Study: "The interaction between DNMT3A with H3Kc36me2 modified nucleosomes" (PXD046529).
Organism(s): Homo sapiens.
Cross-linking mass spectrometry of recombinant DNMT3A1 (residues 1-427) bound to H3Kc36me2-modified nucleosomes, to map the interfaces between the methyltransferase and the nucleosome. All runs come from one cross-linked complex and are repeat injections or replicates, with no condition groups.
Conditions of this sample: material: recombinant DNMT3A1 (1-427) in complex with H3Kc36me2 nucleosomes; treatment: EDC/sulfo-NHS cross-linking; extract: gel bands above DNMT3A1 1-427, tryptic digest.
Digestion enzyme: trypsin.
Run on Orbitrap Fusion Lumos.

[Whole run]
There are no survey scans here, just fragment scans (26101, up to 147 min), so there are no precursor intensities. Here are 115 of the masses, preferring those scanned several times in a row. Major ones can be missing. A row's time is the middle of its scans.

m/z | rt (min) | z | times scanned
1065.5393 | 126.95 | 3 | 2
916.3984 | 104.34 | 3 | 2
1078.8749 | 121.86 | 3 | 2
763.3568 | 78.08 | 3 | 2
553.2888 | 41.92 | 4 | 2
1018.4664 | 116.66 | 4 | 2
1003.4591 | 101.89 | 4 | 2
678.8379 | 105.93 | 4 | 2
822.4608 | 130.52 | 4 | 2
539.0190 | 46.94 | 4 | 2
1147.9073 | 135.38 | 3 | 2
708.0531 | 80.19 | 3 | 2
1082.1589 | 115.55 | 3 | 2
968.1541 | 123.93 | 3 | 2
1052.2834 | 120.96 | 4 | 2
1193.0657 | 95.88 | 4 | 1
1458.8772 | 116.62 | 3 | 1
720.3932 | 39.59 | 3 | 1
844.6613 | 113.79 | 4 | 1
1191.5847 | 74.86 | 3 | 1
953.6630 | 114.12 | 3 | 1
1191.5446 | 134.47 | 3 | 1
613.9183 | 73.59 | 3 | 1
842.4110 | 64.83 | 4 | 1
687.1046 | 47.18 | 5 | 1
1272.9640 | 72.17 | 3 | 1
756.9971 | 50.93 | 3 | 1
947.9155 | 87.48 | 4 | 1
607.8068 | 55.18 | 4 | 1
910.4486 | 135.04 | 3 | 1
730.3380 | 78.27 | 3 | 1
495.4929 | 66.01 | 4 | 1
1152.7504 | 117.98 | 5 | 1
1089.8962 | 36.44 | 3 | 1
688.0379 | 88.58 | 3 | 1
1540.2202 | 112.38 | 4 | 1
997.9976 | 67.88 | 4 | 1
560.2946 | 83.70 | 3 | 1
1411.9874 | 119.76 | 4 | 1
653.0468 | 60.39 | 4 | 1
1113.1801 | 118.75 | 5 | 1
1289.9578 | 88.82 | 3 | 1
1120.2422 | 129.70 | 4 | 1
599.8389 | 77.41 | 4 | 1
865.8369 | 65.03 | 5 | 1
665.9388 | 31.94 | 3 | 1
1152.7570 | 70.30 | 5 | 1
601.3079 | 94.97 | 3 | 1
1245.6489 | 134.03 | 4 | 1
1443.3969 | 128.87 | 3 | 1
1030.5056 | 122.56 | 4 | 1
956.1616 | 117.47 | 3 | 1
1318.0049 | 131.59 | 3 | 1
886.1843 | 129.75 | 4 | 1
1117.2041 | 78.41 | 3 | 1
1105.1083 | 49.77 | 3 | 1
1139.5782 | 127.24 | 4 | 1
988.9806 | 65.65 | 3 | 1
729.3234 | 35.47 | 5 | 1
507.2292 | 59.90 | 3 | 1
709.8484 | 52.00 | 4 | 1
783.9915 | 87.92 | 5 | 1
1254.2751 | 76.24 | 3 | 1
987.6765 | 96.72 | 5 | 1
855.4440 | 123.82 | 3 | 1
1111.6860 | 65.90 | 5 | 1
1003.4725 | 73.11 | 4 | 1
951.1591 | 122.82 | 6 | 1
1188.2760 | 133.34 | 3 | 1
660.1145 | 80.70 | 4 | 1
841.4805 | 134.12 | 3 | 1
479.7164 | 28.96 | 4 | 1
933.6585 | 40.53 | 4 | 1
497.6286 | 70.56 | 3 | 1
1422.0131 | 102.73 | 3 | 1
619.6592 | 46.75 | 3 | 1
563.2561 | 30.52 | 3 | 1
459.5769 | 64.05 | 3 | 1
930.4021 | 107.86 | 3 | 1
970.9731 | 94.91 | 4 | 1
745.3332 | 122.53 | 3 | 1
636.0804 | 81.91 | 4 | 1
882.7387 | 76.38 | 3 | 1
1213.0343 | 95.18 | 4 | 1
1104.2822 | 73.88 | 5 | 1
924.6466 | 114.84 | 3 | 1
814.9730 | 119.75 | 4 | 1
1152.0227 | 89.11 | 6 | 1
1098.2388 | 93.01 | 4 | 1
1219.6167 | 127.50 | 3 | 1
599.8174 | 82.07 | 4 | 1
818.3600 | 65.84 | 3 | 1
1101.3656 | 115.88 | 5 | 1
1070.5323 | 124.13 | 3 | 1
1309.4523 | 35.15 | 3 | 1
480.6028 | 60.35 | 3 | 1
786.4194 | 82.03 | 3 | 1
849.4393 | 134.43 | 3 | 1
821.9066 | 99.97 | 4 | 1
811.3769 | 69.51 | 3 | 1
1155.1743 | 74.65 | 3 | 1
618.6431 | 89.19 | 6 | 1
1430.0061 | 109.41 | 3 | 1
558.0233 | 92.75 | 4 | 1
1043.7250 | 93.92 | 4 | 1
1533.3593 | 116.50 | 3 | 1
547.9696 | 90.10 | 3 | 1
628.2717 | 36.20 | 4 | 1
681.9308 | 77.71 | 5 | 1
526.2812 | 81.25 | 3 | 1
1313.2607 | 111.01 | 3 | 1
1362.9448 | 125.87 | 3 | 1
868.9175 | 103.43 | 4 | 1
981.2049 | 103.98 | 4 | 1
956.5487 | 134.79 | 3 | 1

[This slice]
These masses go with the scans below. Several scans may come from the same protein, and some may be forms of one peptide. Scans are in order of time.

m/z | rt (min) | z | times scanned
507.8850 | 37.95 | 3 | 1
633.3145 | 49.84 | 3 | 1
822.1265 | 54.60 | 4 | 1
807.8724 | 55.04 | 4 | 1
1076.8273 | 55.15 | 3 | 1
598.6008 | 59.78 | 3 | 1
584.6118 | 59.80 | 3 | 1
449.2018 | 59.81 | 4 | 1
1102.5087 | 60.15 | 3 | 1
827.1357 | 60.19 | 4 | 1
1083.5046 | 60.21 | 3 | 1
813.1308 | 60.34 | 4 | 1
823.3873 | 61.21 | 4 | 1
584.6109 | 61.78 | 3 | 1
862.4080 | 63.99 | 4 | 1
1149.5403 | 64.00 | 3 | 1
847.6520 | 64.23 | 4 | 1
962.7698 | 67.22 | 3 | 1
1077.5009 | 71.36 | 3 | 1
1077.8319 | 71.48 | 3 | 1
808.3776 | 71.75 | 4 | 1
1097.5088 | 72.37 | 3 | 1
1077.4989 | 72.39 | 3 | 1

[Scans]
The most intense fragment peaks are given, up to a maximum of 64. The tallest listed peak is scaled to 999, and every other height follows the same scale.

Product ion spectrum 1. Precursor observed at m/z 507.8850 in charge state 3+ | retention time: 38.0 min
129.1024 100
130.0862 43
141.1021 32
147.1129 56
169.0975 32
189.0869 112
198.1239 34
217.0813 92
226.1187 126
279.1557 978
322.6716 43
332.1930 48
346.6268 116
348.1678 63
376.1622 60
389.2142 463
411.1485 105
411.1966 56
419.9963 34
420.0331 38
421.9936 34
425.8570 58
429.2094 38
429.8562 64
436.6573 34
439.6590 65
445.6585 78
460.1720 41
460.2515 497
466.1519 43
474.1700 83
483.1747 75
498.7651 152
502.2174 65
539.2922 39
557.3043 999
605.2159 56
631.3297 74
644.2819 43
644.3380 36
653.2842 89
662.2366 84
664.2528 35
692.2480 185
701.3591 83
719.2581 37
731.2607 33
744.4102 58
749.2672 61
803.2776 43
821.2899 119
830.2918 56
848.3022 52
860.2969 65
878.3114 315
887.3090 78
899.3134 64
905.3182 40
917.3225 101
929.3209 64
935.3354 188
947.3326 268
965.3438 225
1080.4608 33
Assignment: SEPQPEEGSPAGGQK with an aluminium ion in place of three protons (+23.958 Da) (unlocalised)
Conf.: strong, 90%
From: DNA (cytosine-5)-methyltransferase 3A (DNMT3A, Q9Y6K1)
Annotation:
129.1024,y1-H2O
130.0862,y1-NH3
141.1021,PA-CO internal
147.1129,y1
169.0975,PA internal
189.0869,a2
198.1239,PQ-CO internal
217.0813,b2
226.1187,PQ internal
279.1557,y6++
322.6716,y7++
332.1930,y3
389.2142,y4
411.1966,PAGGQ internal
460.2515,y5
557.3043,y6
605.2159,PQPE[Cation:Al]E internal
644.2819,y13-H2O++
644.3380,y7
653.2842,y13++
662.2366,PQPE[Cation:Al]EG internal
664.2528,a6
692.2480,b6
701.3591,y8
803.2776,b7-H2O
821.2899,b7
860.2969,b8-H2O
878.3114,b8
947.3326,b9-H2O
965.3438,b9
1080.4608,y11

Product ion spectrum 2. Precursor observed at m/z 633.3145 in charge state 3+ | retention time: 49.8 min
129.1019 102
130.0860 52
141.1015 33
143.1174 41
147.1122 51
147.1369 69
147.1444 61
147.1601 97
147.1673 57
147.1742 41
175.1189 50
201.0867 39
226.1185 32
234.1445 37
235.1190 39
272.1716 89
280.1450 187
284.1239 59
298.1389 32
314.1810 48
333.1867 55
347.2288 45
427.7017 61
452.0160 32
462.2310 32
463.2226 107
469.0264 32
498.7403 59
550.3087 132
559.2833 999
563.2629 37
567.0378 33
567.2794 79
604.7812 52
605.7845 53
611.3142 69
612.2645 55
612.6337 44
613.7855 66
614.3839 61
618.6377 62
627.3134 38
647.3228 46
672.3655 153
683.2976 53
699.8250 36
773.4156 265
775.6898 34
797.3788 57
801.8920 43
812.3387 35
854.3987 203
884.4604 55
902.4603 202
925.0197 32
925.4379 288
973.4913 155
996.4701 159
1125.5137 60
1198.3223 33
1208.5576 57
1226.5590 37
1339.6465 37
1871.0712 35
Assignment: KGGAPAEGEGAAETLPEASR
Conf.: very strong, 99%
From: DNA (cytosine-5)-methyltransferase 3A (DNMT3A, Q9Y6K1)
Annotation:
175.1189,y1
201.0867,AE internal
226.1185,b3-NH3
280.1450,y5++
298.1389,PAE internal
314.1810,b4
333.1867,y3
427.7017,b10++
462.2310,y4
463.2226,b11++
498.7403,b12++
559.2833,y5
563.2629,b13++
604.7812,b14-H2O++
611.3142,b7
613.7855,b14++
627.3134,parent-H2O+++
672.3655,y6
699.8250,y14-H2O++
773.4156,y7
797.3788,b9
854.3987,b10
902.4603,y8
925.4379,b11
973.4913,y9
996.4701,b12
1125.5137,b13
1208.5576,b14-H2O
1226.5590,b14
1339.6465,b15

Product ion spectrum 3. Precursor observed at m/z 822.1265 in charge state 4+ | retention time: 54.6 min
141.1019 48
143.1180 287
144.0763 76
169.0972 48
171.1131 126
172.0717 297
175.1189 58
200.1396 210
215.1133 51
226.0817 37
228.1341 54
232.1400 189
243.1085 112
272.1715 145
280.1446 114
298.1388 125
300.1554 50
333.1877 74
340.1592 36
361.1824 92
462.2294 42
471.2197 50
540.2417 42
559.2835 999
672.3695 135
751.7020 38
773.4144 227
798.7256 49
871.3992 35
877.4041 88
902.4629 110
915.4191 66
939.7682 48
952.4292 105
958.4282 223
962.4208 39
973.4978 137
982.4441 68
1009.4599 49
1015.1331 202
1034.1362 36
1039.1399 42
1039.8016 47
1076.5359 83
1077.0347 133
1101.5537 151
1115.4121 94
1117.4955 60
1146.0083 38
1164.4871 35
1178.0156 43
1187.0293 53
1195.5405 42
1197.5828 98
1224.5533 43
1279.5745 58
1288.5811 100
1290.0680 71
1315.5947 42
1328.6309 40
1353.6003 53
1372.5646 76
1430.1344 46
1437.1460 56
Assignment: [Carbamidomethyl]-GGAPAEGEGAAETLPEASRAVENGC[Carbamidomethyl]C[Carbamidomethyl]TPKEGR
Conf.: very weak, 35%
From: DNA (cytosine-5)-methyltransferase 3A (DNMT3A, Q9Y6K1), if the peptide is right
Annotation:
144.0763,a2
172.0717,b2
175.1189,y1
215.1133,a3
232.1400,y2
243.1085,b3
298.1388,PAE internal
300.1554,AVE internal
340.1592,b4
361.1824,y3
540.2417,b6
952.4292,y17-NH3++
1009.4599,y18++
1015.1331,y29+++

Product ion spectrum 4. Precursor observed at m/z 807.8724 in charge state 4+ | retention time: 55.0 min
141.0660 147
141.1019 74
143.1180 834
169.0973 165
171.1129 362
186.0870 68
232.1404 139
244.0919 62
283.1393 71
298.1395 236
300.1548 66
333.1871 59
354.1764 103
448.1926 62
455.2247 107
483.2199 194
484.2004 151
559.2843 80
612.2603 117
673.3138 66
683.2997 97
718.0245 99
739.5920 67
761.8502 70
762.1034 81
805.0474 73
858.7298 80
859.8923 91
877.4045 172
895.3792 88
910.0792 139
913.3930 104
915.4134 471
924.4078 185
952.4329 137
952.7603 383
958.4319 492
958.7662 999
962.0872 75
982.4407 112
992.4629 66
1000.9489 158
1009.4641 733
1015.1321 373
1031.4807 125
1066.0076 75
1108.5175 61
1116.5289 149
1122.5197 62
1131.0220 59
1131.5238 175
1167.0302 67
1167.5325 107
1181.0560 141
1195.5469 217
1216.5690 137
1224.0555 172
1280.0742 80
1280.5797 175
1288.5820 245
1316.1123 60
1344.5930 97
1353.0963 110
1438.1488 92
Assignment: GGAPAEGEGAAETLPEASRAVENGC[Carbamidomethyl]C[Carbamidomethyl]TPKEGR
Conf.: strong, 90%
From: DNA (cytosine-5)-methyltransferase 3A (DNMT3A, Q9Y6K1)
Annotation:
186.0870,b3
232.1404,y2
244.0919,GEG internal
283.1393,b4
298.1395,PAE internal
300.1548,AVE internal
354.1764,b5
455.2247,a6
483.2199,b6
484.2004,PAEGE internal
673.3138,y18+++
952.4329,y17-NH3++
1000.9489,y18-NH3++
1009.4641,y18++
1015.1321,y29+++
1066.0076,y19++
1116.5289,y20++
1181.0560,y21++
1216.5690,y22++
1438.1488,y27++

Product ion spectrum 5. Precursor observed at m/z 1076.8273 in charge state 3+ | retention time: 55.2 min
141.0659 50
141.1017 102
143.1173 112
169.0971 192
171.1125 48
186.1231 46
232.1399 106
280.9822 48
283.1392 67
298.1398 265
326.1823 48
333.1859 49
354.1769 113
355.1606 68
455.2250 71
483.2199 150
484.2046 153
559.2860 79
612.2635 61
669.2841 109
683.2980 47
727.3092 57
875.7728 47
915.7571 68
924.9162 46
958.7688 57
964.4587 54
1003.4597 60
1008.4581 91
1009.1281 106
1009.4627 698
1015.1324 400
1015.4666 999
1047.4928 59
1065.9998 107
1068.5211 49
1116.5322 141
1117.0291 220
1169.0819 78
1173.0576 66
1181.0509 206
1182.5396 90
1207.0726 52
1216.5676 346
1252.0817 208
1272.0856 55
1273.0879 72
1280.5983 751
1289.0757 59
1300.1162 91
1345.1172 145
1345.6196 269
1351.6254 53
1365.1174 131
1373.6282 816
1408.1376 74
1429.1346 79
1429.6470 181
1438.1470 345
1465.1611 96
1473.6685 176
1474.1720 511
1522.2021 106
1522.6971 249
The same neutral mass as scan 4, at another charge and at about the same time. Recurring here: scan 4's y2, y18++, y19++, y20++, y21++, y22++, y27++ and y29+++.
Assignment: GGAPAEGEGAAETLPEASRAVENGC[Carbamidomethyl]C[Carbamidomethyl]TPKEGR
Conf.: strong, 90%
From: DNA (cytosine-5)-methyltransferase 3A (DNMT3A, Q9Y6K1)
Annotation:
141.1017,AP-CO internal
143.1173,AV-CO internal
169.0971,AP internal
171.1125,AV internal
232.1399,y2
283.1392,b4
298.1398,PAE internal
326.1823,a5
354.1769,b5
355.1606,PAEG internal
455.2250,a6
483.2199,b6
484.2046,PAEGE internal
669.2841,b8
1009.4627,y18++
1015.1324,y29+++
1015.4666,y29+++ isotope
1065.9998,y19++
1116.5322,y20++
1117.0291,y20++ isotope
1181.0509,y21++
1182.5396,b25-H2O++
1216.5676,y22++
1252.0817,y23++
1272.0856,y24-NH3++
1280.5983,y24++
1345.1172,y25++
1345.6196,y25++ isotope
1365.1174,y26-NH3++
1373.6282,y26++
1429.1346,y27-H2O++
1429.6470,y27-NH3++
1438.1470,y27++
1465.1611,y28-NH3++
1473.6685,y28++
1474.1720,y28++ isotope
1522.2021,y29++
1522.6971,y29++ isotope

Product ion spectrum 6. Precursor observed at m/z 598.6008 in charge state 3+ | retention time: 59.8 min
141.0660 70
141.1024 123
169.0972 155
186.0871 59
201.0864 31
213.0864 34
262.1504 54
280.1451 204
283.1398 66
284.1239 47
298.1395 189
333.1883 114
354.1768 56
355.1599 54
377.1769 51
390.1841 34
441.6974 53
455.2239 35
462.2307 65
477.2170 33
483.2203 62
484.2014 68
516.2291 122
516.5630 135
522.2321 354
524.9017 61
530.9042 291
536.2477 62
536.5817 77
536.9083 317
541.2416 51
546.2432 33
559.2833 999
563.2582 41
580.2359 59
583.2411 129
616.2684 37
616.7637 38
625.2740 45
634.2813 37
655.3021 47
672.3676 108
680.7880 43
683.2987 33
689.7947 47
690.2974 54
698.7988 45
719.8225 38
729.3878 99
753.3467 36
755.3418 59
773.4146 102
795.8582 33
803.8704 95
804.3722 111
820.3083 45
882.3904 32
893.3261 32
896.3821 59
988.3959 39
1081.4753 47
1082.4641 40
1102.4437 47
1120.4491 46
Compared with scan 2, this peptide measures about 104.14 Da lighter. Recurring here: scan 2's y3, y4, y5, y5++, y6 and y7.
Assignment: GGAPAEGEGAAETLPEASR with an aluminium ion in place of three protons (+23.958 Da); the site is not settled
Conf.: strong, 90%
From: DNA (cytosine-5)-methyltransferase 3A (DNMT3A, Q9Y6K1)
Annotation:
186.0871,b3
262.1504,y2
280.1451,y5++
283.1398,b4
298.1395,PAE internal
333.1883,y3
354.1768,b5
355.1599,PAEG internal
455.2239,a6
462.2307,y4
483.2203,b6
484.2014,PAEGE internal
522.2321,b7-H2O
536.9083,y16+++
559.2833,y5
563.2582,y11++
672.3676,y6
773.4146,y7
795.8582,y16-H2O++

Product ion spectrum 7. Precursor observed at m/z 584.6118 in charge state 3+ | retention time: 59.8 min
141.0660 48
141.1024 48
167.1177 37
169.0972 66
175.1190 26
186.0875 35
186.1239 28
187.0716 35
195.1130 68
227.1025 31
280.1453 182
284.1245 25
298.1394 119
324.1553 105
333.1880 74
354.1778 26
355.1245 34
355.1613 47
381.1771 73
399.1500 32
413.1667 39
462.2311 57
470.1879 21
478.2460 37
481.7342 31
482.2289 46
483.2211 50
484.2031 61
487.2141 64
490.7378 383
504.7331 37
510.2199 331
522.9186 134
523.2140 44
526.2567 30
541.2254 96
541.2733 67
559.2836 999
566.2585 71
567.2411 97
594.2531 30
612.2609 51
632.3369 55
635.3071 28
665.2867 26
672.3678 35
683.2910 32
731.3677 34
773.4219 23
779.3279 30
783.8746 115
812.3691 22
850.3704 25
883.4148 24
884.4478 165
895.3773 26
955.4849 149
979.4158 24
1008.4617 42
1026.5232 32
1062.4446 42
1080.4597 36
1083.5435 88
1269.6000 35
Relative to scan 6, the neutral mass is about 41.97 Da lighter. Recurring here: that scan's b5, b6, y3, y4, y5, y5++, y6 and y7. Moved by the same mass, divided by the ion's charge: that scan's y16+++ to 522.9186.
Assignment: GGAPAEGEGAAE[Dehydrated]TLPEASR
Conf.: strong, 85%
From: DNA (cytosine-5)-methyltransferase 3A (DNMT3A, Q9Y6K1)
Annotation:
141.1024,AP-CO internal
169.0972,AP internal
175.1190,y1
186.0875,b3
187.0716,EG internal
227.1025,PE internal
280.1453,y5++
284.1245,AE[Dehydrated]T internal
298.1394,PAE internal
333.1880,y3
354.1778,b5
355.1613,PAEG internal
462.2311,y4
478.2460,y9++
483.2211,b6
484.2031,PAEGE internal
522.9186,y16+++
541.2254,PAEGEG internal
541.2733,y5-H2O
559.2836,y5
635.3071,y13++
672.3678,y6
773.4219,y7
779.3279,b10-H2O
783.8746,y16++
850.3704,b11-H2O
884.4478,y8
955.4849,y9
979.4158,b12
1026.5232,y10
1062.4446,b13-H2O
1080.4597,b13
1083.5435,y11
1269.6000,y13

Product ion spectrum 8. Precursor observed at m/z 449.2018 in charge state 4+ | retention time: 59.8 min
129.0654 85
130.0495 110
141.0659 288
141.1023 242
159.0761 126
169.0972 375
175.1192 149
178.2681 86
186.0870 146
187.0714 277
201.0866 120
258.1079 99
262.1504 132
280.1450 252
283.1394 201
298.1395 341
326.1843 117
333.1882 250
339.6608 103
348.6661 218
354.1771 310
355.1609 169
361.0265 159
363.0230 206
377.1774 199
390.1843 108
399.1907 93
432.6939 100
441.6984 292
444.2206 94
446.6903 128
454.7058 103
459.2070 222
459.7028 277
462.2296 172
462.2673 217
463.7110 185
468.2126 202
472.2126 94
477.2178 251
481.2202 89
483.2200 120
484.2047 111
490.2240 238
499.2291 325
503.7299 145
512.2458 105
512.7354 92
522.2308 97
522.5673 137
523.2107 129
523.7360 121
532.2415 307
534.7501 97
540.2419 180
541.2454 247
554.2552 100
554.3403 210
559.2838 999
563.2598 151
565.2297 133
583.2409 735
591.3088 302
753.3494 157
Assignment: no reliable match

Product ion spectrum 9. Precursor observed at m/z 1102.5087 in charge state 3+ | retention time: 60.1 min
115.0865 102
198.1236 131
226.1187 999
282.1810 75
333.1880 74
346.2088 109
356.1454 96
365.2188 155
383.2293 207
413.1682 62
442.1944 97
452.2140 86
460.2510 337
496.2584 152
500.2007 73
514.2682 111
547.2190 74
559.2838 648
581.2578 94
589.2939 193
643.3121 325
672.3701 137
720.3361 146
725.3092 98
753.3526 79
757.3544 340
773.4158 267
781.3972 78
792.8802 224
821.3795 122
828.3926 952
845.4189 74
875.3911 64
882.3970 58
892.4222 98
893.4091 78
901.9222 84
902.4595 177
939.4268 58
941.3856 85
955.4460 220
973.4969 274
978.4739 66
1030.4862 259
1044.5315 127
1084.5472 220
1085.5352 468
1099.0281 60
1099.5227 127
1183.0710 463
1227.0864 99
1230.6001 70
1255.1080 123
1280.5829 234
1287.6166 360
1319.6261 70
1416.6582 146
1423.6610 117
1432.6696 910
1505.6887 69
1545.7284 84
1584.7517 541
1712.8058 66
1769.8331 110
Compared with scan 2, the neutral mass is about 1407.58 Da heavier. Shared peaks include that scan's y3, y5, y6, y7, y8 and y9.
Assignment: SEPQPEEGSPAGGQK[Carbamidomethyl]GGAPAEGEGAAETLPEASR
Conf.: moderate, 70%
From: DNA (cytosine-5)-methyltransferase 3A (DNMT3A, Q9Y6K1), if the peptide is right
Annotation:
198.1236,PQ-CO internal
226.1187,PQ internal
333.1880,y3
356.1454,PEE internal
413.1682,PEEG internal
442.1944,b4
452.2140,EPQP internal
500.2007,PEEGS internal
559.2838,y5
581.2578,PQPEE internal
672.3701,y6
773.4158,y7
792.8802,y16++
828.3926,y17++
902.4595,y8
941.3856,b9
973.4969,y9
1030.4862,y32+++
1044.5315,y10
1099.0281,y23++
1099.5227,y23++ isotope
1183.0710,y25++
1230.6001,y12
1255.1080,y27++
1287.6166,y13
1319.6261,y28++
1416.6582,y14
1423.6610,y30-H2O++
1432.6696,y30++
1584.7517,y16
1712.8058,y18
1769.8331,y19

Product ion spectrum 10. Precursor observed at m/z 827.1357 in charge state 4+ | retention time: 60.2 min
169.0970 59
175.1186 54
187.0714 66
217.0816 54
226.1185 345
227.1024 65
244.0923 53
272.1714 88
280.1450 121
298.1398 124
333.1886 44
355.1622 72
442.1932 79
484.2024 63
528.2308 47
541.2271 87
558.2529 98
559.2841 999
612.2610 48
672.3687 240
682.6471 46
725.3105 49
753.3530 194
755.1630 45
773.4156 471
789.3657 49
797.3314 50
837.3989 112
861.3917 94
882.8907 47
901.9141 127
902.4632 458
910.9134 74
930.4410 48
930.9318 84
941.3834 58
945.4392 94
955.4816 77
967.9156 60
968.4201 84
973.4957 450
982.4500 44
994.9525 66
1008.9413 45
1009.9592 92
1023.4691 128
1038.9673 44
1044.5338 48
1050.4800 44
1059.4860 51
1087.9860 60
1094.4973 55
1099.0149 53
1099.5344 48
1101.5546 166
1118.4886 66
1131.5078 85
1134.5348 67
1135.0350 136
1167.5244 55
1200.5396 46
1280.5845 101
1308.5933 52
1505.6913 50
Relative to scan 2, this peptide measures about 1407.59 Da heavier. Recurring here: scan 2's y1, y3, y5, y5++, y6, y7, y8 and y9. Shifted by that mass, divided by the ion's charge: that scan's b10++ to 1131.5078 (b24++ here).
Assignment: SEPQPEEGSPAGGQK[Carbamidomethyl]GGAPAEGEGAAETLPEASR
Conf.: weak, 60%
From: DNA (cytosine-5)-methyltransferase 3A (DNMT3A, Q9Y6K1), if the peptide is right
Annotation:
169.0970,PA internal
175.1186,y1
187.0714,EG internal
217.0816,b2
226.1185,PQ internal
227.1024,EP internal
244.0923,GEG internal
280.1450,y5++
298.1398,PAE internal
333.1886,y3
355.1622,EPQ internal
442.1932,b4
484.2024,QPEE internal
541.2271,PAEGEG internal
559.2841,y5
672.3687,y6
773.4156,y7
797.3314,b7
861.3917,b18++
902.4632,y8
941.3834,b9
945.4392,b20++
955.4816,y9-H2O
973.4957,y9
1009.9592,b21++
1044.5338,y10
1101.5546,y11
1131.5078,b24++
1134.5348,y24++
1135.0350,y24++ isotope

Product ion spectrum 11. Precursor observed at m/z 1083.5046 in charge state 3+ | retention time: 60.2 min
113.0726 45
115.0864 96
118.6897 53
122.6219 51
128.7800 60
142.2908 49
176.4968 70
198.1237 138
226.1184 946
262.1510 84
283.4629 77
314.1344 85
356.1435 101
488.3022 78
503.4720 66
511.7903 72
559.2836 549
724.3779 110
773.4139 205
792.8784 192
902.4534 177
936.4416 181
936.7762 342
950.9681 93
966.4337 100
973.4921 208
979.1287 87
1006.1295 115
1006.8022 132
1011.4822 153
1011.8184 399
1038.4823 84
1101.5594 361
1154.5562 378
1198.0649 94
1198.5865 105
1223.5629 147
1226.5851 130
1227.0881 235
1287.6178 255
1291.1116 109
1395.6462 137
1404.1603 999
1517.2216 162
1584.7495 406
Compared with scan 2, the neutral mass is about 1350.57 Da heavier. Shared peaks include scan 2's y5, y7, y8 and y9.
Assignment: SEPQPEEGSPAGGQKGGAPAEGEGAAETLPEASR
Conf.: strong, 90%
From: DNA (cytosine-5)-methyltransferase 3A (DNMT3A, Q9Y6K1)
Annotation:
198.1237,PQ-CO internal
226.1184,PQ internal
262.1510,y2
314.1344,b3
356.1435,PEE internal
559.2836,y5
773.4139,y7
792.8784,y16++
902.4534,y8
973.4921,y9
979.1287,y31+++
1011.4822,y32+++
1011.8184,y32+++ isotope
1101.5594,y11
1154.5562,y25++
1198.0649,y26++
1226.5851,y27++
1227.0881,y27++ isotope
1287.6178,y13
1291.1116,y28++
1395.6462,y30-NH3++
1404.1603,y30++
1584.7495,y16

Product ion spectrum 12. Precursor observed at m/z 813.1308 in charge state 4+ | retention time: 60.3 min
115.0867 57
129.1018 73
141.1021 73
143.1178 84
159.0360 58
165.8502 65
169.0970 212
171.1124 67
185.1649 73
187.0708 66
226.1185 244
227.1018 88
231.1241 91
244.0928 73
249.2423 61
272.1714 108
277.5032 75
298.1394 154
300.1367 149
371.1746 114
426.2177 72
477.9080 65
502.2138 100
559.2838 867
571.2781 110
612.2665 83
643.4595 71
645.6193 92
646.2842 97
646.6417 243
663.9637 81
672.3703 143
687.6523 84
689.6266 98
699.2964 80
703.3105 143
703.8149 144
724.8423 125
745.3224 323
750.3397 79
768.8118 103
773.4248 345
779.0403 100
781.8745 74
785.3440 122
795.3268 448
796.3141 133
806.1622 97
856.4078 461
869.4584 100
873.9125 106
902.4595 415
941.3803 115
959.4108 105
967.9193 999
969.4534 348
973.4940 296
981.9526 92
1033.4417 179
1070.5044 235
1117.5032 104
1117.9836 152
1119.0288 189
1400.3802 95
Assignment: SEPQPEEGSPAGGQKGGAPAEGEGAAETLPEASR at M+1
Conf.: weak, 60%
From: DNA (cytosine-5)-methyltransferase 3A (DNMT3A, Q9Y6K1), if the peptide is right
Annotation:
226.1185,PAG internal
244.0928,GEG internal
298.1394,PAE internal
559.2838,y5
672.3703,y6
773.4248,y7
902.4595,y8
941.3803,b9
973.4940,y9
1070.5044,y23++

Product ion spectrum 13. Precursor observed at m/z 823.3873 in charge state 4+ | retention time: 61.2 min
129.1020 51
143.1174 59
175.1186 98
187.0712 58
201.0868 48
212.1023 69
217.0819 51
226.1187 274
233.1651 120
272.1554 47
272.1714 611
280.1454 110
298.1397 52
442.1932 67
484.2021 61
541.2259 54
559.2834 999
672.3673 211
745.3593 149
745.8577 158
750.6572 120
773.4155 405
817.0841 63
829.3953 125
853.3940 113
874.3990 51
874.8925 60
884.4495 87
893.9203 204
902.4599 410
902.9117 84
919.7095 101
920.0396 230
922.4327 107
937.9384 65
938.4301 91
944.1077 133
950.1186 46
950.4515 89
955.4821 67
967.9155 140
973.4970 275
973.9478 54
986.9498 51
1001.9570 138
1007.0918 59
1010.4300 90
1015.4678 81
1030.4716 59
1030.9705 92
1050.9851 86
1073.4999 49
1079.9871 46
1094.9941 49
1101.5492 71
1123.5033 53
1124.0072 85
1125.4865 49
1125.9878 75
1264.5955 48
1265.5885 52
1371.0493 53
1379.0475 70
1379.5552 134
Assignment: SEPQPEEGSPAGGQK[Trimethyl]GGAPAEGEGAAETLPEASR
Conf.: very weak, 30%
From: DNA (cytosine-5)-methyltransferase 3A (DNMT3A, Q9Y6K1), if the peptide is right
Annotation:
175.1186,y1
187.0712,EG internal
201.0868,AE internal
217.0819,b2
226.1187,PQ internal
280.1454,y5++
298.1397,PAE internal
442.1932,b4
484.2021,QPEE internal
541.2259,PAEGEG internal
559.2834,y5
672.3673,y6
773.4155,y7
884.4495,y8-H2O
893.9203,b19-NH3++
902.4599,y8
937.9384,b20++
950.4515,y30+++
955.4821,y9-H2O
973.4970,y9
1030.9705,b22++
1101.5492,y11
1124.0072,b24++

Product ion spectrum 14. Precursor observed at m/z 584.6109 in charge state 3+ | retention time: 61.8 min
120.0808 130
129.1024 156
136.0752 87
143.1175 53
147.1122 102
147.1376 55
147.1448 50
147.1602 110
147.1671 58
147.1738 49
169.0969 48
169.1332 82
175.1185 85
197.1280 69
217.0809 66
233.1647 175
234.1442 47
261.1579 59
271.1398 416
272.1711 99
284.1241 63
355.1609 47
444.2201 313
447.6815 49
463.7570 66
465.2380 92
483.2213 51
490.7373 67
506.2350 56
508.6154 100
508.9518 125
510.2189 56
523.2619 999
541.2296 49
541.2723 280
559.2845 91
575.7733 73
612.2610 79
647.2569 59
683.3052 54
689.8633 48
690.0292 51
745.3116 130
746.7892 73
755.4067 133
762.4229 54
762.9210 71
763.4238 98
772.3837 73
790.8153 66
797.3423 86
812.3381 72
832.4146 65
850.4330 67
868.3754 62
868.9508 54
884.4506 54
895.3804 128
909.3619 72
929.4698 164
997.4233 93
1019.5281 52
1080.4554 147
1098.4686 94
Assignment: GGAPAEGEGAAETLPE[Dehydrated]ASR
Conf.: very weak, 20%
Alternative assignments: GGAPAEGEGAAETLPEAS[Dehydrated]R (very weak, 15%)
Same sequence; the site is what is uncertain.
From: DNA (cytosine-5)-methyltransferase 3A (DNMT3A, Q9Y6K1), if the peptide is right
Annotation (top candidate):
169.0969,AP internal
175.1185,y1
271.1398,y5++
355.1609,PAEG internal
444.2201,y4
483.2213,b6
523.2619,y5-H2O
541.2723,y5
755.4067,y7
797.3423,b10
868.3754,b11
884.4506,y8
997.4233,b12
1080.4554,b13-H2O
1098.4686,b13

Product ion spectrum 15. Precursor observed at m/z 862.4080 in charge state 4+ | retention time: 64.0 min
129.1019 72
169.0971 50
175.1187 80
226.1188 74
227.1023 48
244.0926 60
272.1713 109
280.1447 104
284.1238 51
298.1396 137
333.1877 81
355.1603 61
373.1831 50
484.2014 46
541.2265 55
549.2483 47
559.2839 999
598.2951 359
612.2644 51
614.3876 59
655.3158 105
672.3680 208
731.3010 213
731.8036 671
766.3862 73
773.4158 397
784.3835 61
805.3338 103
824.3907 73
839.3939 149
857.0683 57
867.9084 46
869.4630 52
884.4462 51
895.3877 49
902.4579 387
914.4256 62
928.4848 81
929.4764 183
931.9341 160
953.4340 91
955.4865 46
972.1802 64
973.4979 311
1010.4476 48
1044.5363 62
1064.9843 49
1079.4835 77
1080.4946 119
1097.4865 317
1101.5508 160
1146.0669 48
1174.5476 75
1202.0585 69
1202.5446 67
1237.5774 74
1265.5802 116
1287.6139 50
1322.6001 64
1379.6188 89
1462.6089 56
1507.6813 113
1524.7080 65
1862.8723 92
Against scan 11, this peptide measures about 198.11 Da heavier. Recurring here: that scan's y5, y7, y8, y9, y11 and y13.
Assignment: RSEPQPEEGSPAGGQK[Acetyl]GGAPAEGEGAAETLPEASR
Conf.: strong, 85%
From: DNA (cytosine-5)-methyltransferase 3A (DNMT3A, Q9Y6K1)
Annotation:
169.0971,PA internal
175.1187,y1
226.1188,PQ internal
227.1023,EP internal
244.0926,GEG internal
280.1447,y5++
298.1396,PAE internal
333.1877,y3
355.1603,EPQ internal
373.1831,b3
484.2014,QPEE internal
541.2265,PAEGEG internal
549.2483,b10++
559.2839,y5
598.2951,b5
672.3680,y6
773.4158,y7
824.3907,b7
839.3939,b16++
867.9084,b17++
884.4462,y8-H2O
902.4579,y8
931.9341,b19++
953.4340,b8
955.4865,y9-H2O
973.4979,y9
1010.4476,b9
1044.5363,y10
1079.4835,b10-H2O
1080.4946,b22++
1097.4865,b10
1101.5508,y11
1202.0585,b25++
1237.5774,b26++
1265.5802,b12
1287.6139,y13
1322.6001,b13
1379.6188,b14
1507.6813,b15
1862.8723,b19

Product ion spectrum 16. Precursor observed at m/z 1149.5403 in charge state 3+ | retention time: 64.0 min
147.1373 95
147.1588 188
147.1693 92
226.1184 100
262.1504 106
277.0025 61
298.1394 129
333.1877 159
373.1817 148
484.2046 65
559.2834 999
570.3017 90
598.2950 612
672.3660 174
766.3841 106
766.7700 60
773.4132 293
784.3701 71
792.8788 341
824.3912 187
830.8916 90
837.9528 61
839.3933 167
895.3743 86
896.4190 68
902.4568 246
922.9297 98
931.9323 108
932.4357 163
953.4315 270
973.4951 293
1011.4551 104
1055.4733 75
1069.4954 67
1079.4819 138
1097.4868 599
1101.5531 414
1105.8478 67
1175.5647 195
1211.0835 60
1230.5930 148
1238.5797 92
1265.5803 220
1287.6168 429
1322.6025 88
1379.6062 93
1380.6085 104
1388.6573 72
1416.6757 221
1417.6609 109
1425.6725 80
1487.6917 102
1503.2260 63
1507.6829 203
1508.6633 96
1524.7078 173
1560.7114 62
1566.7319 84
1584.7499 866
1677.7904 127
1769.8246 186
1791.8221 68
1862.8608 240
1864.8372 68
Assignment: no peptide assigned

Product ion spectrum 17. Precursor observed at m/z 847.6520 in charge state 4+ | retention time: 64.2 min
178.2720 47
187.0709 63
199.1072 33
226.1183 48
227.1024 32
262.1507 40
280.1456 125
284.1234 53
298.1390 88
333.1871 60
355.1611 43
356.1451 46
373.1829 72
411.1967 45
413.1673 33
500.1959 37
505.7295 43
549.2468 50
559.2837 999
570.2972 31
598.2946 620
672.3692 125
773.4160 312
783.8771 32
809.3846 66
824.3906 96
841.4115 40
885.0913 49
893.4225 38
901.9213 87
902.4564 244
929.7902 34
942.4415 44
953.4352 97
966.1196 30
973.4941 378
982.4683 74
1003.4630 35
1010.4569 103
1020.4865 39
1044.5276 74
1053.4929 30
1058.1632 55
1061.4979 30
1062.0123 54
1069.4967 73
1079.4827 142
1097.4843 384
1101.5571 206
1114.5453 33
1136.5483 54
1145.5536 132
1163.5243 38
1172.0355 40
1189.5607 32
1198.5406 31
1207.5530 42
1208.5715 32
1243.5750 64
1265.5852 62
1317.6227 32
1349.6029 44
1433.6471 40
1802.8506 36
Against scan 15, this peptide measures about 59.02 Da lighter. Shared peaks include scan 15's y5, y5++, y6, y7, y8, y9, y10 and y11.
Assignment: RSEPQPEEGSPAGGQ[Ammonia-loss]KGGAPAEGEGAAETLPEASR
Conf.: weak, 55%
From: DNA (cytosine-5)-methyltransferase 3A (DNMT3A, Q9Y6K1), if the peptide is right
Annotation:
187.0709,EG internal
199.1072,EP-CO internal
226.1183,PQ internal
227.1024,EP internal
262.1507,y2
280.1456,y5++
298.1390,PAE internal
333.1871,y3
355.1611,EPQ internal
356.1451,PEE internal
373.1829,b3
413.1673,PEEG internal
500.1959,PEEGS internal
505.7295,b9++
549.2468,b10++
559.2837,y5
570.2972,a5
598.2946,b5
672.3692,y6
773.4160,y7
783.8771,y16-H2O++
824.3906,b7
893.4225,b19-H2O++
902.4564,y8
942.4415,b20-NH3++
953.4352,b8
973.4941,y9
1010.4569,b9
1044.5276,y10
1053.4929,y23-NH3++
1062.0123,y23++
1069.4967,a10
1079.4827,b23++
1097.4843,b10
1101.5571,y11
1163.5243,b25-H2O++
1189.5607,y26++
1243.5750,b27++
1265.5852,b12
1349.6029,b29-H2O++

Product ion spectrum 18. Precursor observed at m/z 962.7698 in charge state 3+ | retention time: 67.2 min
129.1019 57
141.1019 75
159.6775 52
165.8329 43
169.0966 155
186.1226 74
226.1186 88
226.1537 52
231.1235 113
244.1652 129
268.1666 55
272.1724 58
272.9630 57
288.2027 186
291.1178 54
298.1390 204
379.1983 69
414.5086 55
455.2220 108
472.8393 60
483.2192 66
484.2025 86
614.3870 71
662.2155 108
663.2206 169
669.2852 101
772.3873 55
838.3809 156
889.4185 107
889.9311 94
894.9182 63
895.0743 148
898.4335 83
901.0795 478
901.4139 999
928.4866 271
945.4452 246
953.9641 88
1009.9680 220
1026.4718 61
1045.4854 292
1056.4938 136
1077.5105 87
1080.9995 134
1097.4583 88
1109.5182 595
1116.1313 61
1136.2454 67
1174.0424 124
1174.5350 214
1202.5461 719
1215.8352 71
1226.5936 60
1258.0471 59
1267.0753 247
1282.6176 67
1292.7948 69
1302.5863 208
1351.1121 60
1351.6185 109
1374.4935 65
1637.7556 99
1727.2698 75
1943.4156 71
Against scan 5, the neutral mass is about 342.17 Da lighter. Shared peaks include that scan's b6 and b8. Moved by the same mass, divided by the ion's charge: scan 5's y18++ to 838.3809 (y15++ here), y19++ to 894.9182 (y16++ here), y20++ to 945.4452 (y17++ here), y21++ to 1009.9680 (y18++ here), y22++ to 1045.4854 (y19++ here).
Assignment: GGAPAEGEGAAETLPEASRAVENGC[Carbamidomethyl]C[Carbamidomethyl]TPK
Conf.: strong, 90%
From: DNA (cytosine-5)-methyltransferase 3A (DNMT3A, Q9Y6K1)
Annotation:
129.1019,y1-H2O
226.1186,GAP internal
226.1537,y2-H2O
244.1652,y2
298.1390,PAE internal
455.2220,a6
483.2192,b6
484.2025,PAEGE internal
669.2852,b8
838.3809,y15++
894.9182,y16++
901.0795,y26+++
901.4139,y26+++ isotope
945.4452,y17++
1009.9680,y18++
1045.4854,y19++
1080.9995,y20++
1109.5182,y21++
1174.0424,y22++
1174.5350,y22++ isotope
1202.5461,y23++
1267.0753,y24++
1302.5863,y25++
1351.1121,y26++
1351.6185,y26++ isotope

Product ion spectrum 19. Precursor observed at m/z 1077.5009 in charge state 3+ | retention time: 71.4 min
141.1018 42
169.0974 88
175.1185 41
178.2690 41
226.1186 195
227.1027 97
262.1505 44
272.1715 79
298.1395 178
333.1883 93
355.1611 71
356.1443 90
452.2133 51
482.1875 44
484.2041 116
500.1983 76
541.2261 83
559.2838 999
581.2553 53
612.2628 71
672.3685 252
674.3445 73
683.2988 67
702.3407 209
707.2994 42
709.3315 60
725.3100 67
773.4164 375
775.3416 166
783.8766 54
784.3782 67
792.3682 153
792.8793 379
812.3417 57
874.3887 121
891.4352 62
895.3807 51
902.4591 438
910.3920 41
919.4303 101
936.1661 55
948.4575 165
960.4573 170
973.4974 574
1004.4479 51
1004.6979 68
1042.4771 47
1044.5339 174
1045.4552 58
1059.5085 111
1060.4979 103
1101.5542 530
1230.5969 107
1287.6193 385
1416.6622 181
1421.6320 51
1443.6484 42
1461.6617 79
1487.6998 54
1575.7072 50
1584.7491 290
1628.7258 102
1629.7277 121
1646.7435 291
Assignment: SEPQPEE[Dehydrated]GSPAGGQKGGAPAEGEGAAETLPEASR
Conf.: very weak, 20%
Alternative assignments: SEPQPE[Dehydrated]EGSPAGGQKGGAPAEGEGAAETLPEASR (very weak, 20%); SE[Dehydrated]PQPEEGSPAGGQKGGAPAEGEGAAETLPEASR (very weak, 15%); SEPQPEEGS[Dehydrated]PAGGQKGGAPAEGEGAAETLPEASR (very weak, 15%)
Same sequence; the site is what is uncertain.
From: DNA (cytosine-5)-methyltransferase 3A (DNMT3A, Q9Y6K1), if the peptide is right
Annotation (top candidate):
141.1018,PA-CO internal
169.0974,PA internal
175.1185,y1
226.1186,PQ internal
227.1027,EP internal
262.1505,y2
298.1395,PAE internal
333.1883,y3
355.1611,EPQ internal
452.2133,EPQP internal
482.1875,PEE[Dehydrated]GS internal
484.2041,PAEGE internal
541.2261,PAEGEG internal
559.2838,y5
672.3685,y6
773.4164,y7
783.8766,y16-H2O++
784.3782,y16-H2O++ isotope
792.8793,y16++
902.4591,y8
973.4974,y9
1044.5339,y10
1101.5542,y11
1230.5969,y12
1287.6193,y13
1416.6622,y14
1443.6484,b15-H2O
1461.6617,b15
1487.6998,y15
1575.7072,b17
1584.7491,y16
1628.7258,b18-H2O
1629.7277,b18-NH3
1646.7435,b18

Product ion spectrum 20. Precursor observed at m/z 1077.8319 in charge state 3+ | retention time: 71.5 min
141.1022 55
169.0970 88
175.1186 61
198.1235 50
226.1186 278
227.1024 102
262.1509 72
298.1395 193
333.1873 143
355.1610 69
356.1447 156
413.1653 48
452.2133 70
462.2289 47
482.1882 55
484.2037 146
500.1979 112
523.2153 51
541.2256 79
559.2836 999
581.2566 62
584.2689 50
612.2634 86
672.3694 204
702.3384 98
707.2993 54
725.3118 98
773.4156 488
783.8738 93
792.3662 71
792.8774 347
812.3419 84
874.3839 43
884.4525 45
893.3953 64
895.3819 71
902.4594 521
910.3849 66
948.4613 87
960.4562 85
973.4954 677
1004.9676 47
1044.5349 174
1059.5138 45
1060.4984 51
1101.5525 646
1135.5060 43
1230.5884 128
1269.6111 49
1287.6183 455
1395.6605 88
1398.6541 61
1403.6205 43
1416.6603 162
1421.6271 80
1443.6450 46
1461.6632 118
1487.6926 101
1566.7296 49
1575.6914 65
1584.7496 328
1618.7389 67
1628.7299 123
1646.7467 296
Assignment: SEPQPEEGSPAGGQ[Ammonia-loss]KGGAPAEGEGAAETLPEASR
Conf.: very weak, 35%
Alternative assignments: SEPQ[Ammonia-loss]PEEGSPAGGQKGGAPAEGEGAAETLPEASR (very weak, 10%)
Same sequence; the site is what is uncertain.
From: DNA (cytosine-5)-methyltransferase 3A (DNMT3A, Q9Y6K1), if the peptide is right
Annotation (top candidate):
141.1022,PA-CO internal
169.0970,PA internal
175.1186,y1
198.1235,PQ-CO internal
226.1186,PQ internal
227.1024,EP internal
262.1509,y2
298.1395,PAE internal
333.1873,y3
355.1610,EPQ internal
356.1447,PEE internal
413.1653,PEEG internal
452.2133,EPQP internal
462.2289,y4
484.2037,QPEE internal
500.1979,PEEGS internal
541.2256,PAEGEG internal
559.2836,y5
581.2566,PQPEE internal
672.3694,y6
773.4156,y7
783.8738,y16-H2O++
792.8774,y16++
884.4525,y8-H2O
902.4594,y8
973.4954,y9
1044.5349,y10
1101.5525,y11
1230.5884,y12
1269.6111,y13-H2O
1287.6183,y13
1395.6605,y30++
1398.6541,y14-H2O
1416.6603,y14
1487.6926,y15
1566.7296,y16-H2O
1584.7496,y16

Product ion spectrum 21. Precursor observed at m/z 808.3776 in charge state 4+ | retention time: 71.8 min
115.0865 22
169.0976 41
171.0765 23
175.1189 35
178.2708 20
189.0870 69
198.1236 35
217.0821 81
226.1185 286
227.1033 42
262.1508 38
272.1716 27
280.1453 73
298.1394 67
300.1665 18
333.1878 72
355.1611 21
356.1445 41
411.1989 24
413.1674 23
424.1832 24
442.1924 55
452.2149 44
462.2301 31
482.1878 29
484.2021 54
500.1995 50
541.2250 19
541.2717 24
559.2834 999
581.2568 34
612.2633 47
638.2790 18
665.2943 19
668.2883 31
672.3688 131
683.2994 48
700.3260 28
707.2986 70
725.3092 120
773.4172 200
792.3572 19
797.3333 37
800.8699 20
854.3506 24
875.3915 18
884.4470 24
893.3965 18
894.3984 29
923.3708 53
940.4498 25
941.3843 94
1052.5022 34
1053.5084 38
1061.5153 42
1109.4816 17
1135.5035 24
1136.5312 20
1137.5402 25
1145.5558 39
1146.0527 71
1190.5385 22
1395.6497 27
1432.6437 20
Assignment: SEPQPEEGSPAGGQKGGAPAEGEGAAE[Dehydrated]TLPEASR
Conf.: very weak, 20%
Alternative assignments: SEPQPEEGSPAGGQKGGAPAE[Dehydrated]GEGAAETLPEASR (very weak, 10%); SEPQPEEGSPAGGQKGGAPAEGE[Dehydrated]GAAETLPEASR (very weak, 10%)
Same sequence; the site is what is uncertain.
From: DNA (cytosine-5)-methyltransferase 3A (DNMT3A, Q9Y6K1), if the peptide is right
Annotation (top candidate):
169.0976,PA internal
175.1189,y1
189.0870,a2
198.1236,PQ-CO internal
217.0821,b2
226.1185,PQ internal
227.1033,EP internal
262.1508,y2
280.1453,y5++
298.1394,PAE internal
333.1878,y3
355.1611,EPQ internal
356.1445,PEE internal
411.1989,PAGGQ internal
413.1674,PEEG internal
424.1832,b4-H2O
442.1924,b4
452.2149,EPQP internal
462.2301,y4
484.2021,QPEE internal
500.1995,PEEGS internal
541.2250,PAEGEG internal
541.2717,y5-H2O
559.2834,y5
581.2568,PQPEE internal
638.2790,PQPEEG internal
668.2883,b6
672.3688,y6
773.4172,y7
797.3333,b7
854.3506,b8
884.4470,y8
923.3708,b9-H2O
941.3843,b9
1052.5022,y23-H2O++
1061.5153,y23++
1109.4816,b11
1145.5558,y25++
1146.0527,y25++ isotope

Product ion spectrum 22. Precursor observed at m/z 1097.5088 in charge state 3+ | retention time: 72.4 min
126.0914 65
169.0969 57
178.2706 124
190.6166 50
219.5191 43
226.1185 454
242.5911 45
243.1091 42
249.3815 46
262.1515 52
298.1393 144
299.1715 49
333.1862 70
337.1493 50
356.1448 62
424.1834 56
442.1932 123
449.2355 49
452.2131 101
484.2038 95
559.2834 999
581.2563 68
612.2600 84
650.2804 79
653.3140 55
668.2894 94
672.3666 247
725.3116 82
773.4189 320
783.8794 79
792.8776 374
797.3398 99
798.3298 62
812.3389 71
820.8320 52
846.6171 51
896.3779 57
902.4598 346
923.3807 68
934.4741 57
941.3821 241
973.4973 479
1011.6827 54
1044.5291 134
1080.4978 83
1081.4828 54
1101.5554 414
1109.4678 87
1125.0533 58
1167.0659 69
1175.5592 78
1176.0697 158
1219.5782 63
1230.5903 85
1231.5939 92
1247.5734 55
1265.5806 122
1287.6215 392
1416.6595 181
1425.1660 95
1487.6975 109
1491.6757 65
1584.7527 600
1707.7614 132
Assignment: not identified

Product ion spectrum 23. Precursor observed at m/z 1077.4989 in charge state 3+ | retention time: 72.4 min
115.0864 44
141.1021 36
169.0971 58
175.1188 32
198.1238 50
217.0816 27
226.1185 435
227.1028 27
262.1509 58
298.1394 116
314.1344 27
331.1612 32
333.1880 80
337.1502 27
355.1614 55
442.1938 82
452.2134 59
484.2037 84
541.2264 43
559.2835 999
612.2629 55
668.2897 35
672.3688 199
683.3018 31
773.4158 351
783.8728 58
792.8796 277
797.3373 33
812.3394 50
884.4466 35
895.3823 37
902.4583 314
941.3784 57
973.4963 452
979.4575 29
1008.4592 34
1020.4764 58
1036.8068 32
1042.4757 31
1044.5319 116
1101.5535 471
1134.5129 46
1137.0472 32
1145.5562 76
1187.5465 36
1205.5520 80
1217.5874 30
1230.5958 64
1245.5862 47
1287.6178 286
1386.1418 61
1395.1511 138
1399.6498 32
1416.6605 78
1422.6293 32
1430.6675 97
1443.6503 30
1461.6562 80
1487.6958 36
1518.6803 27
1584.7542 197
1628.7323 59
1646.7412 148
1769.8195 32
Assignment: unassigned

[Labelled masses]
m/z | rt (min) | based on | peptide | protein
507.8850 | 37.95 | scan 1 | SEPQPEEGSPAGGQK with an aluminium ion in place of three protons (+23.958 Da) (unlocalised) | DNMT3A
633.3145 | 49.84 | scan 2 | KGGAPAEGEGAAETLPEASR | DNMT3A
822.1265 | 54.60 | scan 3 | [Carbamidomethyl]-GGAPAEGEGAAETLPEASRAVENGC[Carbamidomethyl]C[Carbamidomethyl]TPKEGR (only a guess) | DNMT3A, if the peptide is right
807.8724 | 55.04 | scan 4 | GGAPAEGEGAAETLPEASRAVENGC[Carbamidomethyl]C[Carbamidomethyl]TPKEGR | DNMT3A
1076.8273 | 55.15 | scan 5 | GGAPAEGEGAAETLPEASRAVENGC[Carbamidomethyl]C[Carbamidomethyl]TPKEGR | DNMT3A
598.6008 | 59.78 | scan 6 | GGAPAEGEGAAETLPEASR and an aluminium ion in place of three protons (+23.958 Da), position not fixed by the fragments | DNMT3A
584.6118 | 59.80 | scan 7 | GGAPAEGEGAAE[Dehydrated]TLPEASR | DNMT3A
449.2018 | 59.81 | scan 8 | unknown | -
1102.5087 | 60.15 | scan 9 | SEPQPEEGSPAGGQK[Carbamidomethyl]GGAPAEGEGAAETLPEASR (uncertain) | DNMT3A, if the peptide is right
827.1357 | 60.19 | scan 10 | SEPQPEEGSPAGGQK[Carbamidomethyl]GGAPAEGEGAAETLPEASR (uncertain) | DNMT3A, if the peptide is right
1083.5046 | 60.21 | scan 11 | SEPQPEEGSPAGGQKGGAPAEGEGAAETLPEASR | DNMT3A
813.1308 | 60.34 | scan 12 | SEPQPEEGSPAGGQKGGAPAEGEGAAETLPEASR at M+1 (uncertain) | DNMT3A, if the peptide is right
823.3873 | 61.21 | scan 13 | SEPQPEEGSPAGGQK[Trimethyl]GGAPAEGEGAAETLPEASR (only a guess) | DNMT3A, if the peptide is right
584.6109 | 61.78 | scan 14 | GGAPAEGEGAAETLPE[Dehydrated]ASR (only a guess) | DNMT3A, if the peptide is right
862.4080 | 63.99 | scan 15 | RSEPQPEEGSPAGGQK[Acetyl]GGAPAEGEGAAETLPEASR | DNMT3A
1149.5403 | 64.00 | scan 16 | unknown | -
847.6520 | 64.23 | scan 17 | RSEPQPEEGSPAGGQ[Ammonia-loss]KGGAPAEGEGAAETLPEASR (uncertain) | DNMT3A, if the peptide is right
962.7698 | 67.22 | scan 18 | GGAPAEGEGAAETLPEASRAVENGC[Carbamidomethyl]C[Carbamidomethyl]TPK | DNMT3A
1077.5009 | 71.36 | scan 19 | SEPQPEE[Dehydrated]GSPAGGQKGGAPAEGEGAAETLPEASR (only a guess) | DNMT3A, if the peptide is right
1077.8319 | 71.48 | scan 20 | SEPQPEEGSPAGGQ[Ammonia-loss]KGGAPAEGEGAAETLPEASR (only a guess) | DNMT3A, if the peptide is right
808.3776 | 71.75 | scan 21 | SEPQPEEGSPAGGQKGGAPAEGEGAAE[Dehydrated]TLPEASR (only a guess) | DNMT3A, if the peptide is right
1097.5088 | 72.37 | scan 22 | unknown | -
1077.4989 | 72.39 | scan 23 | unknown | -

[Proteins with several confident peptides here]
- Scans 1, 2, 4, 5, 6, 7, 11, 15 and 18: 7 peptides of DNA (cytosine-5)-methyltransferase 3A (DNMT3A, Q9Y6K1). These scans cover residues 96-143 of its 912 residues. Scans 3, 9, 10, 12, 13, 14, 17, 19, 20 and 21 may belong here too.